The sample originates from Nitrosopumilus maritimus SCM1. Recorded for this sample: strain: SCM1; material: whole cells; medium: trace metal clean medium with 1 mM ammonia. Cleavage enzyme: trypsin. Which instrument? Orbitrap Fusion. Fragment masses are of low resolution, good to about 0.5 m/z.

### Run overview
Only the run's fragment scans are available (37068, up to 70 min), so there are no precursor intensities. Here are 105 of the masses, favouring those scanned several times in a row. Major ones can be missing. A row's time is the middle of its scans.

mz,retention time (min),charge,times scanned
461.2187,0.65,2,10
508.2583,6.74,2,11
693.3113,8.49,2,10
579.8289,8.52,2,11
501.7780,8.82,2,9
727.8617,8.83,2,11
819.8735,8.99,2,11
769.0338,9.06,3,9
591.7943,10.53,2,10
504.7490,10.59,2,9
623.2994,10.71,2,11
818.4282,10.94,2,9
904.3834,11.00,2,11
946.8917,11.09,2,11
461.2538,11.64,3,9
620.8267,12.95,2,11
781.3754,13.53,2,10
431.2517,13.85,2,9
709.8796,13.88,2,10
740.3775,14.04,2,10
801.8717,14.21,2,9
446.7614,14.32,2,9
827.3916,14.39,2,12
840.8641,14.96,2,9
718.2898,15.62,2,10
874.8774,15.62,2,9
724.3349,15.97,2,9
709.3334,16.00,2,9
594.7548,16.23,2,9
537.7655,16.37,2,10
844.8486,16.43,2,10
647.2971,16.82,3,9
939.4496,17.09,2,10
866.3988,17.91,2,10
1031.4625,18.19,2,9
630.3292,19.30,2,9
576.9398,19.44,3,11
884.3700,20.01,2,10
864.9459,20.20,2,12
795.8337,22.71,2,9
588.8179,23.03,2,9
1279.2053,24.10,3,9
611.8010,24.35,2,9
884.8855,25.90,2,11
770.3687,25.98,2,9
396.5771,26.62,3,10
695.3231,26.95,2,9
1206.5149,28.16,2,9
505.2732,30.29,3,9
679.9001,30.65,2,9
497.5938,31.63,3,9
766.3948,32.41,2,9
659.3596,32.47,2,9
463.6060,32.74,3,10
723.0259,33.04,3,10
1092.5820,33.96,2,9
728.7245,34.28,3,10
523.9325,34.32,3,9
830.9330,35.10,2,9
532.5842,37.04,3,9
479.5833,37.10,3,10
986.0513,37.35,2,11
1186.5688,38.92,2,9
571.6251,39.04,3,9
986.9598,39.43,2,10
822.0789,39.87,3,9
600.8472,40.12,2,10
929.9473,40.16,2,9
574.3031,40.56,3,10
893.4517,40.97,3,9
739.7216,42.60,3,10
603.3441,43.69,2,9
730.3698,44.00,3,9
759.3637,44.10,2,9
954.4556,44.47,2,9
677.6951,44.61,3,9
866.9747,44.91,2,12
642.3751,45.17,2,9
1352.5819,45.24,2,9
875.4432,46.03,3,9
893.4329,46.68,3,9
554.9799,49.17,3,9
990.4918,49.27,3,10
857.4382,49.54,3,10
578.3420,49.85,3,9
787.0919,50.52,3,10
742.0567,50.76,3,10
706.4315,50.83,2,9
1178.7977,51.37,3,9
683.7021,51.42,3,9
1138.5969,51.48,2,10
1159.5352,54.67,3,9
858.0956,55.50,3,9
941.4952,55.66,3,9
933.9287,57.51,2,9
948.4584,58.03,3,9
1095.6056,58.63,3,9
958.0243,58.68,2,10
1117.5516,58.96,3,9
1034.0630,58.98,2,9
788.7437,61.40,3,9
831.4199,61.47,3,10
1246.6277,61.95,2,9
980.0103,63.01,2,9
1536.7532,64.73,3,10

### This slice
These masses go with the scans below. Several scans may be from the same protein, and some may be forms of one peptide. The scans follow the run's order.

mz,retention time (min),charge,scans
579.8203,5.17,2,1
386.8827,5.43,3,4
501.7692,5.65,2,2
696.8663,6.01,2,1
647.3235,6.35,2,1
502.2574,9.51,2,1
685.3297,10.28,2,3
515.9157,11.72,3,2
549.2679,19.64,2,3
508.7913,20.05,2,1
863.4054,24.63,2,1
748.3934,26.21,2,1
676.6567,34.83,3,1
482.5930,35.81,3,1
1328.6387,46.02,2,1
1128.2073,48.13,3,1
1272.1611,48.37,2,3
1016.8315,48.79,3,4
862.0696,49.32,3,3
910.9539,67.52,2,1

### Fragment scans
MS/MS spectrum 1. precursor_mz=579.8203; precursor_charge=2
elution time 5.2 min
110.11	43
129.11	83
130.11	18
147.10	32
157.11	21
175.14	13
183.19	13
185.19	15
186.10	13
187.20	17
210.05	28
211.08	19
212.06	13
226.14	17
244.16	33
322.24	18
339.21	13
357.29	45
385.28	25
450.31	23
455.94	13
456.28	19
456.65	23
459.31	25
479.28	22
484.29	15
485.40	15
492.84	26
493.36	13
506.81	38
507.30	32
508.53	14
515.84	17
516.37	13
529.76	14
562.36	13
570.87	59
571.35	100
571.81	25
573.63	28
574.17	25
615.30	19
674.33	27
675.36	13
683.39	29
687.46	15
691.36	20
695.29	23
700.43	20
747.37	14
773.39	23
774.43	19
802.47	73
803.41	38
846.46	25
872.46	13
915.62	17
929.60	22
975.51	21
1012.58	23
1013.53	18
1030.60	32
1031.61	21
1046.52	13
Fragment assignments: a1 (129.11), y1 (147.10), y3-H2O (339.21), y3 or a3 (357.29), b3 (385.28), y4 (485.40), b8 2+ (506.81), prec-H2O 2+ (570.87), b5 (674.33), b5 isotope (675.36), y6 (774.43), b6 (802.47), b6 isotope (803.41), y7-NH3 (872.46), b8 (1012.58), b8 isotope (1013.53)
What it could be:
#1 RLDC[Carbamidomethyl]EKPLK: 98%
From: Peptidase (Nmar_0973, A9A3D7)

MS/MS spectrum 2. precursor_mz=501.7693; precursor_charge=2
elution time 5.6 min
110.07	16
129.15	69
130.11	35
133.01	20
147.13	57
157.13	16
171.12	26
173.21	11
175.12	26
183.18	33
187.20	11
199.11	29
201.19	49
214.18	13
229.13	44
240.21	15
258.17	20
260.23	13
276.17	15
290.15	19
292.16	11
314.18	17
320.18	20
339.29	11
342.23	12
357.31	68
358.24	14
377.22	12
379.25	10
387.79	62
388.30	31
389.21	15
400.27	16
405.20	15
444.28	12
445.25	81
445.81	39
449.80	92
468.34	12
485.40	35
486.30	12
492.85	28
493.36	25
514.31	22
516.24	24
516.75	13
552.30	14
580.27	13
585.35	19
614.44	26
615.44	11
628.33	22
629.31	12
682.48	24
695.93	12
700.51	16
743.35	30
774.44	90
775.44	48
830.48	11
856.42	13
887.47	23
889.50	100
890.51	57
Compared with scan 1, the neutral mass is about 156.10 Da lighter. Shared peaks include that scan's y1, y4 and y6. Shifted by that mass: that scan's b3 to 229.13 (b2 here), b8 to 856.42 (b7 here).
Fragment assignments: y1-H2O (129.15), y1 (147.13), a2 (201.19), b2 (229.13), y2 (260.23), y3-H2O (339.29), y3 (357.31), y3 isotope (358.24), y6 2+ (387.79), b3 (389.21), y7 2+ (445.25), y4-NH3 (468.34), y4 (485.40), y4 isotope (486.30), prec-H2O 2+ (492.85), y5 (614.44), y5 isotope (615.44), b5-H2O (628.33), b6 (743.35), y6 (774.44), y6 isotope (775.44), b7 (856.42), y7 (889.50), y7 isotope (890.51)
What it could be:
#1 LDC[Carbamidomethyl]EKPLK: 99%
From: Peptidase (Nmar_0973, A9A3D7)

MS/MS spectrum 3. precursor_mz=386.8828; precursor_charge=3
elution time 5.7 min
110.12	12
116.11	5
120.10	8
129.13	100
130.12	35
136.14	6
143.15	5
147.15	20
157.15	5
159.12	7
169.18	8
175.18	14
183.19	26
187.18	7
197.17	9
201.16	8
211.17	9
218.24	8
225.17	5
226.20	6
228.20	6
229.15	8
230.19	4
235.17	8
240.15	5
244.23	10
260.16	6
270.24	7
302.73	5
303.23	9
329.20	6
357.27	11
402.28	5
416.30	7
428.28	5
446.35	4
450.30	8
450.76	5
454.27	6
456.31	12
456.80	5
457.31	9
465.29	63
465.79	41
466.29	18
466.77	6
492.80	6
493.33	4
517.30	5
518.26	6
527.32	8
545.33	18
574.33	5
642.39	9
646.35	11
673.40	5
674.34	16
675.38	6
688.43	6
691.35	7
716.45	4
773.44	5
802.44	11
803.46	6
The same neutral mass as scan 1, at another charge. Shared peaks include that scan's b5, b6 and y1.
Fragment assignments: a1 or y1-H2O (129.13), y1 (147.15), y2 (260.16), b2 (270.24), y3 (357.27), b7 2+ (450.30), b4-H2O (527.32), b4 (545.33), b5 (674.34), b5 isotope (675.38), b6 (802.44), b6 isotope (803.46)
What it could be:
#1 RLDC[Carbamidomethyl]EKPLK: 99%
From: Peptidase (Nmar_0973, A9A3D7)

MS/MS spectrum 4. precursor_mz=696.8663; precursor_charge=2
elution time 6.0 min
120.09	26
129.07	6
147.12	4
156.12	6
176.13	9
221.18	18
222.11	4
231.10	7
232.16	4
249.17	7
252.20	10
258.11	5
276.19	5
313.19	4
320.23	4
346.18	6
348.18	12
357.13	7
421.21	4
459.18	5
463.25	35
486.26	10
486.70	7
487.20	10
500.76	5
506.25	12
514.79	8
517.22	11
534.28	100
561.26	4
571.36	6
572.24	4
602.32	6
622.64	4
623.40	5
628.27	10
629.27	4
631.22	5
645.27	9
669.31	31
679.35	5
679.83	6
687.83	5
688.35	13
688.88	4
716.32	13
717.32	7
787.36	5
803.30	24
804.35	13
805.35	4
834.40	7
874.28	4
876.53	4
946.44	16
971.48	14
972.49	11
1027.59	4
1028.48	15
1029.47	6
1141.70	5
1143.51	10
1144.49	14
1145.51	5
Fragment assignments: y1-H2O (129.07), y1 (147.12), b2 (252.20), y2-H2O (258.11), y2 (276.19), b3-H2O (348.18), y3-H2O (357.13), b4-NH3 (486.26), y10 2+ (571.36), prec-H2O 2+ (687.83), y9 (1027.59), y10 (1141.70)
What it could be:
#1 NHNHTTIVTVEK: 90%
From: Oxidoreductase FAD/NAD(P)-binding domain protein (Nmar_1389, A9A3M3)

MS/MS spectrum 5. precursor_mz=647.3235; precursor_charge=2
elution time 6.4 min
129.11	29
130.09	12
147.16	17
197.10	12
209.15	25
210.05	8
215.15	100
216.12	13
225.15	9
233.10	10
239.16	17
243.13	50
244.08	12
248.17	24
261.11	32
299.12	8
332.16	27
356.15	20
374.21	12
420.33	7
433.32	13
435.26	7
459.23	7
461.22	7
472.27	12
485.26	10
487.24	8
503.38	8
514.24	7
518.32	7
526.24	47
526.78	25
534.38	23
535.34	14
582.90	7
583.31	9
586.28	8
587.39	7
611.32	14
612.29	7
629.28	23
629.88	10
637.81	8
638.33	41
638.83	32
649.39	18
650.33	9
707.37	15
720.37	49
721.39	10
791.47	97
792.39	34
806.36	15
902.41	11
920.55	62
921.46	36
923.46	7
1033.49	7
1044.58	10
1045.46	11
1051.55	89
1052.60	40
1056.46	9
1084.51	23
Fragment assignments: y1-H2O (129.11), y1 (147.16), a2 (215.15), b2-H2O (225.15), b2 (243.13), y3 (332.16), b3-H2O (356.15), b3 (374.21), y4 (433.32), b4-H2O (485.26), b4 (503.38), y10 2+ (526.24), y5 (534.38), y11 2+ (582.90), prec-H2O 2+ (638.33), y6 (649.39), y6 isotope (650.33), y7 (720.37), y7 isotope (721.39), y8 (791.47), y8 isotope (792.39), y9 (920.55), y9 isotope (921.46), y10-H2O (1033.49), y10 (1051.55), y10 isotope (1052.60)
What it could be:
#1 EIMEAADTTGKK: 99%
From: Aminotransferase class-III (Nmar_1017, A9A3I1)

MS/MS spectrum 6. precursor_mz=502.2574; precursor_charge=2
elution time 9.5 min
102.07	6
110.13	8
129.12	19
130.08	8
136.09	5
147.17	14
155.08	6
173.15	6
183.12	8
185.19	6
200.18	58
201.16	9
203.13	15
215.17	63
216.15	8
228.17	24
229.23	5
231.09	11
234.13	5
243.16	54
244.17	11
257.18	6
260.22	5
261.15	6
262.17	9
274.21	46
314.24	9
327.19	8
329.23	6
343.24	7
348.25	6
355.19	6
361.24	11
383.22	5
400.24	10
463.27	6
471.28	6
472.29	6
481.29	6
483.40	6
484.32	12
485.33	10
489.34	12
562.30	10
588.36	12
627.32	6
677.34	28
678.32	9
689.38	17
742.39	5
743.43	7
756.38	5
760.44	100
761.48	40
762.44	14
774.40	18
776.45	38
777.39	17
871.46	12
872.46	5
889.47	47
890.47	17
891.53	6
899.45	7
Fragment assignments: y1-H2O (129.12), y1 (147.17), a2 (200.18), b2 (228.17), y2-H2O (243.16), y2 (261.15), b3 (327.19), y3 (348.25), y4 (463.27), y5 (562.30), y6 (677.34), y6 isotope (678.32), b7 (743.43), y7 (776.45), y7 isotope (777.39), y8-H2O (871.46), y8 (889.47), y8 isotope (890.47)
What it could be:
#1 NLVDVDSNK: 99%
From: Aminotransferase class-III (Nmar_1017, A9A3I1)

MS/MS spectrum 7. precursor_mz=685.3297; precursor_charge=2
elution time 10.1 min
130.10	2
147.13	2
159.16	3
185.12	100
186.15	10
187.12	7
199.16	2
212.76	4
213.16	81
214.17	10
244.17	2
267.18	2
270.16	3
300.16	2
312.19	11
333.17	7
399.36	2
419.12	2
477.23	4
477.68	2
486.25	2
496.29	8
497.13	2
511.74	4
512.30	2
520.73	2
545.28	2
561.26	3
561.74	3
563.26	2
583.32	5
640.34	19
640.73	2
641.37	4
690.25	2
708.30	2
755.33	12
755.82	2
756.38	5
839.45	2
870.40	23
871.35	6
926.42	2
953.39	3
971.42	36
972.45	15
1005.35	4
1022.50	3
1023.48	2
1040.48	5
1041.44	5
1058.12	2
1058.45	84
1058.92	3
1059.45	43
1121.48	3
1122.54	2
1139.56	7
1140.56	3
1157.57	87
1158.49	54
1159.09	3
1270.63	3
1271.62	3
Fragment assignments: y1 (147.13), a2 (185.12), b2 (213.16), b3 (312.19), y3 (333.17), b4 (399.36), y9-H2O 2+ (477.23), y4 (496.29), y4 isotope (497.13), y5 (583.32), y6 (640.34), y7 (755.33), y8 (870.40), y8 isotope (871.35), y9-H2O (953.39), y9 (971.42), y9 isotope (972.45), y10-H2O (1040.48), y10 (1058.45), y11-H2O (1139.56), y11 (1157.57), y11 isotope (1158.49), y12 (1270.63), y12 isotope (1271.62)
What it could be:
#1 VIVSTDDGSYGEK: 99%
From: Oxidoreductase FAD/NAD(P)-binding domain protein (Nmar_1389, A9A3M3)

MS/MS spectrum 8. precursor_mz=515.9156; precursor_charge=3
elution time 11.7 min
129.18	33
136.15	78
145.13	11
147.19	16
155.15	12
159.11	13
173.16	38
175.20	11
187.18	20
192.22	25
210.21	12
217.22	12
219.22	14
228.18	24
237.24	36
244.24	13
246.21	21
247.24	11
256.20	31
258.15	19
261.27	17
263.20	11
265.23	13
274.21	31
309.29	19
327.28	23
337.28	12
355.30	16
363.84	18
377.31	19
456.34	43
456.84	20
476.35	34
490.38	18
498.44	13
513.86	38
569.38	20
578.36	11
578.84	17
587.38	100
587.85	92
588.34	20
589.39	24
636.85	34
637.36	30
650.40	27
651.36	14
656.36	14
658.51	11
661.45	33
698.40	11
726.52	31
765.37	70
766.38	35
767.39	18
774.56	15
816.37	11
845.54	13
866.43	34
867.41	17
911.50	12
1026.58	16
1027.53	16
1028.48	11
Fragment assignments: y1-H2O (129.18), a2 (145.13), y1 (147.19), b2-H2O (155.15), b2 (173.16), y2-NH3 (244.24), a3 (246.21), b3-H2O (256.20), y2 (261.27), b3 (274.21), y6 2+ (363.84), y8 2+ (456.34), y4 (476.35), y9 2+ (513.86), y10 2+ (587.38), y5 (589.39), y11 2+ (636.85), y6 (726.52), y8 (911.50), y9 (1026.58)
What it could be:
#1 DGTVFDGQHLSQNK: 99%
From: Oxidoreductase FAD/NAD(P)-binding domain protein (Nmar_1389, A9A3M3)

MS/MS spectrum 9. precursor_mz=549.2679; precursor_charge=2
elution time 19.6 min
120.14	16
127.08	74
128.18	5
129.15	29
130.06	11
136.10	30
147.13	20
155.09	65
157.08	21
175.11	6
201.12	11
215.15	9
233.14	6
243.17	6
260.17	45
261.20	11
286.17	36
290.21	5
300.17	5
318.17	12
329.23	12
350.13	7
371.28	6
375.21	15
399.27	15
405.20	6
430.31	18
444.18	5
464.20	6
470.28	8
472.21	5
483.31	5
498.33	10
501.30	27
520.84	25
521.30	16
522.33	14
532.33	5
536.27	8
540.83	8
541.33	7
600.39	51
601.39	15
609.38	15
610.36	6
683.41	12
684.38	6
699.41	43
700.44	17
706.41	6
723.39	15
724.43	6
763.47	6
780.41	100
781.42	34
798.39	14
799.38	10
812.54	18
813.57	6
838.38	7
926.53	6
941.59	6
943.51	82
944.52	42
Fragment assignments: imm(F) (120.14), a2 (127.08), y1-H2O (129.15), imm(Y) (136.10), y1 (147.13), b2 (155.09), y2-NH3 (243.17), y2 (260.17), a3 (290.21), b3-H2O (300.17), b3 (318.17), b4 or y3 (375.21), y9 2+ (520.84), y4 (522.33), y5 (609.38), y5 isotope (610.36), y6 (723.39), y6 isotope (724.43), y7-NH3 (763.47), y7 (780.41), y7 isotope (781.42), b8 (838.38), y8-NH3 (926.53), y8 (943.51), y8 isotope (944.52)
What it could be:
#1 GPYGNSFDLK: 99%
From: Oxidoreductase FAD/NAD(P)-binding domain protein (Nmar_1389, A9A3M3)

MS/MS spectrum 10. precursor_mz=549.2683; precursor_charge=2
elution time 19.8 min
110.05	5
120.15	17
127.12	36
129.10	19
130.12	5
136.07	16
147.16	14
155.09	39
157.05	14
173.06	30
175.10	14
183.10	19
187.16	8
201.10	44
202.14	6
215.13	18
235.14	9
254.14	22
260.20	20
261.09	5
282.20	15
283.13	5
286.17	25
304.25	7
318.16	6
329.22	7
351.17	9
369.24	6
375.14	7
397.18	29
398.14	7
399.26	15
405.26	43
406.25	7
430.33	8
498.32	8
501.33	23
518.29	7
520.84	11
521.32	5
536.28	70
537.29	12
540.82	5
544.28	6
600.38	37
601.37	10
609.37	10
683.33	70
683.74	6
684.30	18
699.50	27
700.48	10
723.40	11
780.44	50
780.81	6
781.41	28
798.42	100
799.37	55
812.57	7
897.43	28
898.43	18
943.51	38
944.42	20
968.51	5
Same precursor as scan 9 and at about the same time. The peaks in common include scan 9's b2, b3, y1, y2, y5, y7, y8 and y9 2+.
Fragment assignments: imm(F) (120.15), a2 (127.12), y1-H2O (129.10), imm(Y) (136.07), y1 (147.16), b2 (155.09), y2 (260.20), b3 (318.16), y9 2+ (520.84), y5 (609.37), y6 or b7 (723.40), y7 (780.44), y8 (943.51), y8 isotope (944.42)
What it could be:
#1 GPYGNSFDLK: 99%
From: Oxidoreductase FAD/NAD(P)-binding domain protein (Nmar_1389, A9A3M3)

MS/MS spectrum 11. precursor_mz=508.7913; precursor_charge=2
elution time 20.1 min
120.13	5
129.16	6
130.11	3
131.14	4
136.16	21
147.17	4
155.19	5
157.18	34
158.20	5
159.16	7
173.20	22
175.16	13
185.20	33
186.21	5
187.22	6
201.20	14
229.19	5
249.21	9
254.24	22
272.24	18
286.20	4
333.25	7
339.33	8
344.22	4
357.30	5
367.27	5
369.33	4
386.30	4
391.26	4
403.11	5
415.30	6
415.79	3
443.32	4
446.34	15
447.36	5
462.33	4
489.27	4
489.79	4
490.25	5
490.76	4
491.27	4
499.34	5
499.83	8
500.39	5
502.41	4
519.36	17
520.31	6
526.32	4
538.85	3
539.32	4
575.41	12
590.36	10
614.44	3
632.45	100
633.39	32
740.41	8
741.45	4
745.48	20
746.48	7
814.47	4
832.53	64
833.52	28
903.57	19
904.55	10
Fragment assignments: a2 or y1-H2O (157.18), y1 (175.16), b2 (185.20), b3-H2O (254.24), b3 (272.24), y3 (333.25), a4 (357.30), b4-H2O (367.27), y4 (446.34), y4 isotope (447.36), prec-H2O 2+ (499.83), y5 (575.41), y6-H2O (614.44), y6 (632.45), y6 isotope (633.39), y7 (745.48), y7 isotope (746.48), y8 (832.53), y8 isotope (833.52), y9 (903.57), y9 isotope (904.55)
What it could be:
#1 LASIGELASR: 99%
From: Histidine kinase (Nmar_0656, A9A3C3)

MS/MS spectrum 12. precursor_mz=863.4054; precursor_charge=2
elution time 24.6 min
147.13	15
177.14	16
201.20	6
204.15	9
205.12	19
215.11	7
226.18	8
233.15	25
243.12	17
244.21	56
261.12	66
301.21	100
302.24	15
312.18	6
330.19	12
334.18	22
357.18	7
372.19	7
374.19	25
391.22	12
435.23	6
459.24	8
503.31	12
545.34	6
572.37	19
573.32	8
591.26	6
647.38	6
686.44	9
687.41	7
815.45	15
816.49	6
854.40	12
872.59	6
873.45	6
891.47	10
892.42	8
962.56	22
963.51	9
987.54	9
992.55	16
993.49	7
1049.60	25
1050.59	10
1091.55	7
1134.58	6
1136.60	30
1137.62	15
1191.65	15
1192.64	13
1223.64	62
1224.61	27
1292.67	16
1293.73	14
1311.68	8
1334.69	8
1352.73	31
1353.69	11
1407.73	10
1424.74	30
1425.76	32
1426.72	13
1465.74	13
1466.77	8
Fragment assignments: y1 (147.13), y2-H2O (226.18), a2 (233.15), b2-H2O (243.12), y2 (244.21), b2 (261.12), b3 (374.19), b4 (503.31), y6 (572.37), y6 isotope (573.32), y7 (686.44), y8 (815.45), y8 isotope (816.49), prec-H2O 2+ (854.40), y9 (962.56), y9 isotope (963.51), y10 (1049.60), y10 isotope (1050.59), y11 (1136.60), y11 isotope (1137.62), y12 (1223.64), y12 isotope (1224.61), y13-H2O (1334.69), y13 (1352.73), y13 isotope (1353.69), y14 (1465.74), y14 isotope (1466.77)
What it could be:
#1 MELESSSFENGGTIPK: 99%
From: PEBP family protein (Nmar_0074, A9A113)

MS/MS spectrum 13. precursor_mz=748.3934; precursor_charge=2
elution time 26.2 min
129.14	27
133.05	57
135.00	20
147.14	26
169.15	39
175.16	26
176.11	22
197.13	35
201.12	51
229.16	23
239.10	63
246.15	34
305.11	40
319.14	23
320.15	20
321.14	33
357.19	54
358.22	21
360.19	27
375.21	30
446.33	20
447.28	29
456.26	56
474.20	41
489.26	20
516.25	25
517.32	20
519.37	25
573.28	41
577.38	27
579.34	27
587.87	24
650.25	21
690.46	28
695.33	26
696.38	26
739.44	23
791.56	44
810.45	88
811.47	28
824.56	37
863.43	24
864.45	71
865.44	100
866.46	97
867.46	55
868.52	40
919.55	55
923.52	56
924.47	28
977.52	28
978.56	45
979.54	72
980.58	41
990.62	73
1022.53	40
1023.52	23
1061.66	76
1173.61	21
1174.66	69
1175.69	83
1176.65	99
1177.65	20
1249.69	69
Fragment assignments: y1-H2O (129.14), y1 (147.14), a2 (201.12), b2 (229.16), prec-H2O 2+ (739.44), y7 (824.56)
What it could be:
#1 DLENSIQDHIIAK: 90%
From: PEBP family protein (Nmar_0074, A9A113)

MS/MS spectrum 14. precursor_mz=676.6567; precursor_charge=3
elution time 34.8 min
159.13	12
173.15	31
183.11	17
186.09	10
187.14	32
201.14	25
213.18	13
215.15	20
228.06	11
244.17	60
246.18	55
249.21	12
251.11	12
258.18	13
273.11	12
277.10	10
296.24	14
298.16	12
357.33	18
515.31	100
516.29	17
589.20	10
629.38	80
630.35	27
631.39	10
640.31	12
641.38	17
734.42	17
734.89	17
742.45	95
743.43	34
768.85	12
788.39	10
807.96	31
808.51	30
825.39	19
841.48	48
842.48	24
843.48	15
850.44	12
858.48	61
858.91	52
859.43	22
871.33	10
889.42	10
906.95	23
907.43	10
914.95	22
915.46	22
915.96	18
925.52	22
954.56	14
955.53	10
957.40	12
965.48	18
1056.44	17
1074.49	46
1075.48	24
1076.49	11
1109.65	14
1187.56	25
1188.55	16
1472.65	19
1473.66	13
Fragment assignments: y2 (246.18), b2 (251.11), y5 2+ (258.18), y5 (515.31), y5 isotope (516.29), y6 (629.38), y6 isotope (630.35), y7 (742.45), y7 isotope (743.43), b16-H2O 2+ (825.39), y8 (841.48), y8 isotope (842.48), b8-H2O (871.33), b8 (889.42), y9 (954.56), y9 isotope (955.53), b10-H2O (1056.44), b10 (1074.49), b10 isotope (1075.48), b11 (1187.56), b11 isotope (1188.55)
What it could be:
#1 YSGMDFTSGQIVLNPGDAR: 90%
From: Peptidase (Nmar_0973, A9A3D7)

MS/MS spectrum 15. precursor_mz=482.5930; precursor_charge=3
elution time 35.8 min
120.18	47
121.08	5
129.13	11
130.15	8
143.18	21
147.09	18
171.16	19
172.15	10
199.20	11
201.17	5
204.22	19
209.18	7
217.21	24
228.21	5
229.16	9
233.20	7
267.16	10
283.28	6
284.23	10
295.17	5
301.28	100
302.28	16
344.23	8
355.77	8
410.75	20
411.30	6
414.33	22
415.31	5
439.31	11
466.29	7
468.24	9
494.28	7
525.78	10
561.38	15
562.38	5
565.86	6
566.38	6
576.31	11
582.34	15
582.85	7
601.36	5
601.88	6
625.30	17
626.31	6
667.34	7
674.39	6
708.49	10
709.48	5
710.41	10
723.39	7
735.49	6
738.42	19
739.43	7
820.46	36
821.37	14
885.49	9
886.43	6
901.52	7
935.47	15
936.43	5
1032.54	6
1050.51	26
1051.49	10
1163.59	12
Fragment assignments: imm(F) (120.18), y1-H2O (129.13), y1 (147.09), y2 (204.22), a2 (217.21), y3-H2O (283.28), y3-NH3 (284.23), y3 (301.28), y7 2+ (411.30), y4 (414.33), y4 isotope (415.31), y5 (561.38), y5 isotope (562.38), y10 2+ (565.86), y11 2+ (601.36), b6 (625.30), b6 isotope (626.31), y6 (708.49), y6 isotope (709.48), b7 (738.42), b7 isotope (739.43), b8 (885.49), b8 isotope (886.43), b9 (1032.54)
What it could be:
#1 MIAHDGIFFLPGK: 99%
From: Aminotransferase class-III (Nmar_1017, A9A3I1)

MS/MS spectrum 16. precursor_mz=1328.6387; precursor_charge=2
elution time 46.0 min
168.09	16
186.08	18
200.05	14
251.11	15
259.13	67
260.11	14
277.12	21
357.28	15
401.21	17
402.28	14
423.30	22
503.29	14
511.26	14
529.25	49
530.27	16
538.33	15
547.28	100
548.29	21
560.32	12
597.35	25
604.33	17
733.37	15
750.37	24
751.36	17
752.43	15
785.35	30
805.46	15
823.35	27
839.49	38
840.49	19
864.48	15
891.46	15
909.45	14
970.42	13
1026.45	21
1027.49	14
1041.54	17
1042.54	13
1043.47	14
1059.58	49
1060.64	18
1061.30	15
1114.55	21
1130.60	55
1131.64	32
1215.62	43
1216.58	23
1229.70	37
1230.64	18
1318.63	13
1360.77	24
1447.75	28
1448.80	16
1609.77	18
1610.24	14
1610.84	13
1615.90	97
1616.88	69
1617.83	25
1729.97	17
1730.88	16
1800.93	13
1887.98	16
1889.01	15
Fragment assignments: b2 (251.11), y3 (423.30), b6-H2O (503.29), y4 (538.33), b7-H2O (604.33), y6 (752.43), y7 (839.49), y7 isotope (840.49), b10-H2O (909.45), b11 (1041.54), y9 (1059.58), y9 isotope (1060.64), y10 (1130.60), y10 isotope (1131.64), y11 (1229.70), y11 isotope (1230.64), y12 (1360.77), y13 (1447.75), y13 isotope (1448.80), y15 (1615.90), y15 isotope (1616.88), y16 (1729.97), y16 isotope (1730.88), y17 (1800.93), y18 (1887.98), y18 isotope (1889.01)
What it could be:
#1 SYVGGGTFSANPASMVAGYSTLDYLK: 99%
From: Aminotransferase class-III (Nmar_1017, A9A3I1)

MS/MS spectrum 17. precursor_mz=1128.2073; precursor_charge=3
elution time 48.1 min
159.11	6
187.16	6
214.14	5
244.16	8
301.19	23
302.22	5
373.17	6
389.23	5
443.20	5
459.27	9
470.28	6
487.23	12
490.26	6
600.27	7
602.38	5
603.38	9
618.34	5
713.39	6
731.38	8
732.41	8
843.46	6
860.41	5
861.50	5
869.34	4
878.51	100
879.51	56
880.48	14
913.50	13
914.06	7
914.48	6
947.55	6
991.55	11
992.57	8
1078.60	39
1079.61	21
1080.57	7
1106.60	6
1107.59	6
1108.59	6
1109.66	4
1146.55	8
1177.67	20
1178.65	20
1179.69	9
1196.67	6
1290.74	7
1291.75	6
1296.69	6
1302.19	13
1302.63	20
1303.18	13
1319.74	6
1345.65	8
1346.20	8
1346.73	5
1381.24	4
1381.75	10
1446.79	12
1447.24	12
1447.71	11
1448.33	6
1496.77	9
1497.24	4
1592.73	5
Fragment assignments: imm(W) (159.11), b2 (187.16), b3 (301.19), y3 (389.23), a4 (459.27), b4-NH3 (470.28), b4 (487.23), y5-H2O (600.27), y5 (618.34), b6-H2O (713.39), b6 (731.38), y7-H2O (860.41), y7-NH3 (861.50), y7 (878.51), y7 isotope (879.51), b8 (947.55), y8 (991.55), y8 isotope (992.57), y9 (1078.60), y9 isotope (1079.61), b10-NH3 (1146.55), y10 (1177.67), b22 2+ (1196.67), y11 (1290.74), y11 isotope (1291.75), b15 (1592.73)
What it could be:
#1 SVNWPFSESESSGVVNEEQIVSIPYNDLEK: 90%
From: Aminotransferase class-III (Nmar_1017, A9A3I1)

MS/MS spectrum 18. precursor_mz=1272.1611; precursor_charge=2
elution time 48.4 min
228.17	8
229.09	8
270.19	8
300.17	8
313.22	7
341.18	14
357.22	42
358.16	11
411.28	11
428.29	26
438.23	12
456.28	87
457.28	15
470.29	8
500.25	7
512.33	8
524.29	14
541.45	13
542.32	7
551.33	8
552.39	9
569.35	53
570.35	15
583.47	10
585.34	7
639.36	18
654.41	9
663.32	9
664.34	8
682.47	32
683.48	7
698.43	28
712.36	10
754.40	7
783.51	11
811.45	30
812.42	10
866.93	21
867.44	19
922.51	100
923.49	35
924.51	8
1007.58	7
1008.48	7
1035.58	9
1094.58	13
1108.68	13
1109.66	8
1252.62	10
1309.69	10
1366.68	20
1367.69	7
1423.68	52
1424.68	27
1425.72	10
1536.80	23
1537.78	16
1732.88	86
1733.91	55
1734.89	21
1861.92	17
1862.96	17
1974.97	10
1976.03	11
Fragment assignments: b2 (229.09), b3 (300.17), b4 (357.22), b4 isotope (358.16), a5 (428.29), b5-H2O (438.23), b5 (456.28), b5 isotope (457.28), a6 (541.45), b6-H2O (551.33), y4 (552.39), b6 (569.35), b6 isotope (570.35), y5 (639.36), a7 (654.41), b7 (682.47), b7 isotope (683.48), y14 2+ (712.36), y6 (754.40), a8 (783.51), b8 (811.45), b8 isotope (812.42), y17 2+ (866.93), y8 (922.51), y8 isotope (923.49), b10 (1007.58), y9 (1035.58), y11 (1252.62), y12 (1309.69), y13 (1366.68), y13 isotope (1367.69), y14 (1423.68), y14 isotope (1424.68), y15 (1536.80), y15 isotope (1537.78), y17 (1732.88), y17 isotope (1733.91), y18 (1861.92), y18 isotope (1862.96), y19 (1974.97), y19 isotope (1976.03)
What it could be:
#1 DLAGVIIEPVLGGGGC[Carbamidomethyl]IPADSEYLK: 99%
From: Aminotransferase class-III (Nmar_1017, A9A3I1)

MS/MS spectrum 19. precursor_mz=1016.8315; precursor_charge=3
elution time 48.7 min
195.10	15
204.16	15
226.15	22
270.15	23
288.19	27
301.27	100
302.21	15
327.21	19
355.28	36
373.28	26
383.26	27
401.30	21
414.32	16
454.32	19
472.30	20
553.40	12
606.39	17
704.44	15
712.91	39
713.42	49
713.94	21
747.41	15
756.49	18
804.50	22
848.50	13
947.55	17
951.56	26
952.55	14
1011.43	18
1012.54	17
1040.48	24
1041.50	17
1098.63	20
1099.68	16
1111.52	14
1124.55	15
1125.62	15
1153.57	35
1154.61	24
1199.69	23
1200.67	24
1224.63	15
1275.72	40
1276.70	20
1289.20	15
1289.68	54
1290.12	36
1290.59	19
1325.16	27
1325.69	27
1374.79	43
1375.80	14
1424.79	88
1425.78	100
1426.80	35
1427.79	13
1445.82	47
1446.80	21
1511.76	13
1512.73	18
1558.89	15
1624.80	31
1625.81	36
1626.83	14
Fragment assignments: y2 (204.16), b3-H2O (270.15), b3 (288.19), y3 (301.27), a4 (373.28), b4-H2O (383.26), b4 (401.30), y4 (414.32), b5-H2O (454.32), b5 (472.30), y12 2+ (712.91), b14-H2O 2+ (747.41), b14 2+ (756.49), y7 (804.50), y8 (951.56), y8 isotope (952.55), b19-H2O 2+ or a11 (1040.48), y9 (1098.63), y9 isotope (1099.68), y10 (1199.69), y22 2+ (1289.20), b24 2+ (1374.79), y12 (1424.79), b14 (1511.76), b15 (1624.80), b15 isotope (1625.81)
What it could be:
#1 ETGIAPSTSHSEWQLPQTFFFNELPGK: 90%
From: Uncharacterized protein (Nmar_1149, A9A5P0)

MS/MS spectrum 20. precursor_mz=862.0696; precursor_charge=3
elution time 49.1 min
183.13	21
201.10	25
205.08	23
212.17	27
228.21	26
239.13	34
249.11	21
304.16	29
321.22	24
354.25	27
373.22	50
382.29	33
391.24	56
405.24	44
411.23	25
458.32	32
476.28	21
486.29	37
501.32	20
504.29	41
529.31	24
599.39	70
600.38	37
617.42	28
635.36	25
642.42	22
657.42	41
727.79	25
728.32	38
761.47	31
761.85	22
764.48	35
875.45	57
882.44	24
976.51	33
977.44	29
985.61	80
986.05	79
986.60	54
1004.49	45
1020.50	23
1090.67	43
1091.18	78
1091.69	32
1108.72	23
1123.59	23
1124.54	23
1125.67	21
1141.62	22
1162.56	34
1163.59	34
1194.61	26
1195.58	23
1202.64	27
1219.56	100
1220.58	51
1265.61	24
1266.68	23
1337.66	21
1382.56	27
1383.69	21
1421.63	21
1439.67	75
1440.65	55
Fragment assignments: a2 (249.11), y3-NH3 (304.16), y3 (321.22), b3-H2O (373.22), b3 (391.24), b7 2+ (411.23), a4 (476.28), b4-H2O (486.29), b4 (504.29), y5 (599.39), y5 isotope (600.38), b5 (617.42), y6 (728.32), b6 (764.48), y7 (875.45), y16 2+ (882.44), y8 (1004.49), b20-H2O 2+ (1123.59), y10 (1162.56), b11 (1202.64), y11 or b22 2+ (1219.56), y12 (1382.56), y12 isotope (1383.69), y13-H2O (1421.63), y13 (1439.67), y13 isotope (1440.65)
What it could be:
#1 EFNILFGPNIGYGGTEFEYDSSK: 99%
From: Peptidase (Nmar_0973, A9A3D7)

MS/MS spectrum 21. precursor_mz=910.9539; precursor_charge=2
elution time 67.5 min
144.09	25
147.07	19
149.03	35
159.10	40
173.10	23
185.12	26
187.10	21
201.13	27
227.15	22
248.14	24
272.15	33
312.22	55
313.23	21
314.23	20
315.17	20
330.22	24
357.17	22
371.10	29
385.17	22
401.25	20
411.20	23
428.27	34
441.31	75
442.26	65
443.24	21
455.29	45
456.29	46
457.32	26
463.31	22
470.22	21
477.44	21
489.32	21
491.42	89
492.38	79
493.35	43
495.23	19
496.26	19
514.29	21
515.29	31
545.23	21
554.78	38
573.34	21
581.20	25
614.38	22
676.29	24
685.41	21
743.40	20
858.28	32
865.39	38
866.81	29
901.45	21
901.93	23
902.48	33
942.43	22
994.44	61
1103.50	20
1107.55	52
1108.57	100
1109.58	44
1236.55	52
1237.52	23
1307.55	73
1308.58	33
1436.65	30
Fragment assignments: y1 (147.07), b2 (185.12), y2 (248.14), b3 (272.15), a4 (357.17), b4 (385.17), b5-H2O (496.26), b5 (514.29), y9-H2O 2+ (545.23), y7 (865.39), prec-H2O 2+ (901.93), y8 (994.44), y9 (1107.55), y10 (1236.55), y10 isotope (1237.52), y11 (1307.55), y11 isotope (1308.58), y12 (1436.65)
What it could be:
#1 LASLEAELEQC[Carbamidomethyl]SEITK: 99%
From: Peptidase (Nmar_0973, A9A3D7)

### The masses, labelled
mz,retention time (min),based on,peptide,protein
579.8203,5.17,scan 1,RLDC[Carbamidomethyl]EKPLK,Peptidase (A9A3D7)
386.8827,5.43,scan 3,RLDC[Carbamidomethyl]EKPLK,Peptidase (A9A3D7)
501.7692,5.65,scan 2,LDC[Carbamidomethyl]EKPLK,Peptidase (A9A3D7)
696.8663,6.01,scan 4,NHNHTTIVTVEK,Oxidoreductase FAD/NAD(P)-binding domain protein (A9A3M3)
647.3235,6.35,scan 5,EIMEAADTTGKK,Aminotransferase class-III (A9A3I1)
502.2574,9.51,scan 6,NLVDVDSNK,Aminotransferase class-III (A9A3I1)
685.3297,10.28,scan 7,VIVSTDDGSYGEK,Oxidoreductase FAD/NAD(P)-binding domain protein (A9A3M3)
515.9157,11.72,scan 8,DGTVFDGQHLSQNK,Oxidoreductase FAD/NAD(P)-binding domain protein (A9A3M3)
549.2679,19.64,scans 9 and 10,GPYGNSFDLK,Oxidoreductase FAD/NAD(P)-binding domain protein (A9A3M3)
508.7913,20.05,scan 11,LASIGELASR,Histidine kinase (A9A3C3)
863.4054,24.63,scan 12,MELESSSFENGGTIPK,PEBP family protein (A9A113)
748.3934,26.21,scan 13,DLENSIQDHIIAK,PEBP family protein (A9A113)
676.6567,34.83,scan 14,YSGMDFTSGQIVLNPGDAR,Peptidase (A9A3D7)
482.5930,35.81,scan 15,MIAHDGIFFLPGK,Aminotransferase class-III (A9A3I1)
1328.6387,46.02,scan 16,SYVGGGTFSANPASMVAGYSTLDYLK,Aminotransferase class-III (A9A3I1)
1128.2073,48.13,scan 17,SVNWPFSESESSGVVNEEQIVSIPYNDLEK,Aminotransferase class-III (A9A3I1)
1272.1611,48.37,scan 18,DLAGVIIEPVLGGGGC[Carbamidomethyl]IPADSEYLK,Aminotransferase class-III (A9A3I1)
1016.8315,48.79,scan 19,ETGIAPSTSHSEWQLPQTFFFNELPGK,Uncharacterized protein (A9A5P0)
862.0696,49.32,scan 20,EFNILFGPNIGYGGTEFEYDSSK,Peptidase (A9A3D7)
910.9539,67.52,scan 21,LASLEAELEQC[Carbamidomethyl]SEITK,Peptidase (A9A3D7)

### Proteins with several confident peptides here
- Scans 1, 2, 3, 14, 20 and 21: 5 peptides of Peptidase (Nmar_0973, A9A3D7). These scans cover residues 130-145, 149-157 and 238-279 of its 299 residues.
- Scans 4, 7, 8, 9 and 10: 4 peptides of Oxidoreductase FAD/NAD(P)-binding domain protein (Nmar_1389, A9A3M3). These scans cover residues 4-15, 92-101, 159-171 and 241-254 of its 270 residues.
- Scans 5, 6, 15, 16, 17 and 18: 6 peptides of Aminotransferase class-III (Nmar_1017, A9A3I1). These scans cover residues 54-62, 163-192, 203-227, 287-298, 303-328 and 398-410 of its 435 residues.
- Scans 12 and 13: 2 peptides of PEBP family protein (Nmar_0074, A9A113). These scans cover residues 1-16 and 127-139 of its 149 residues.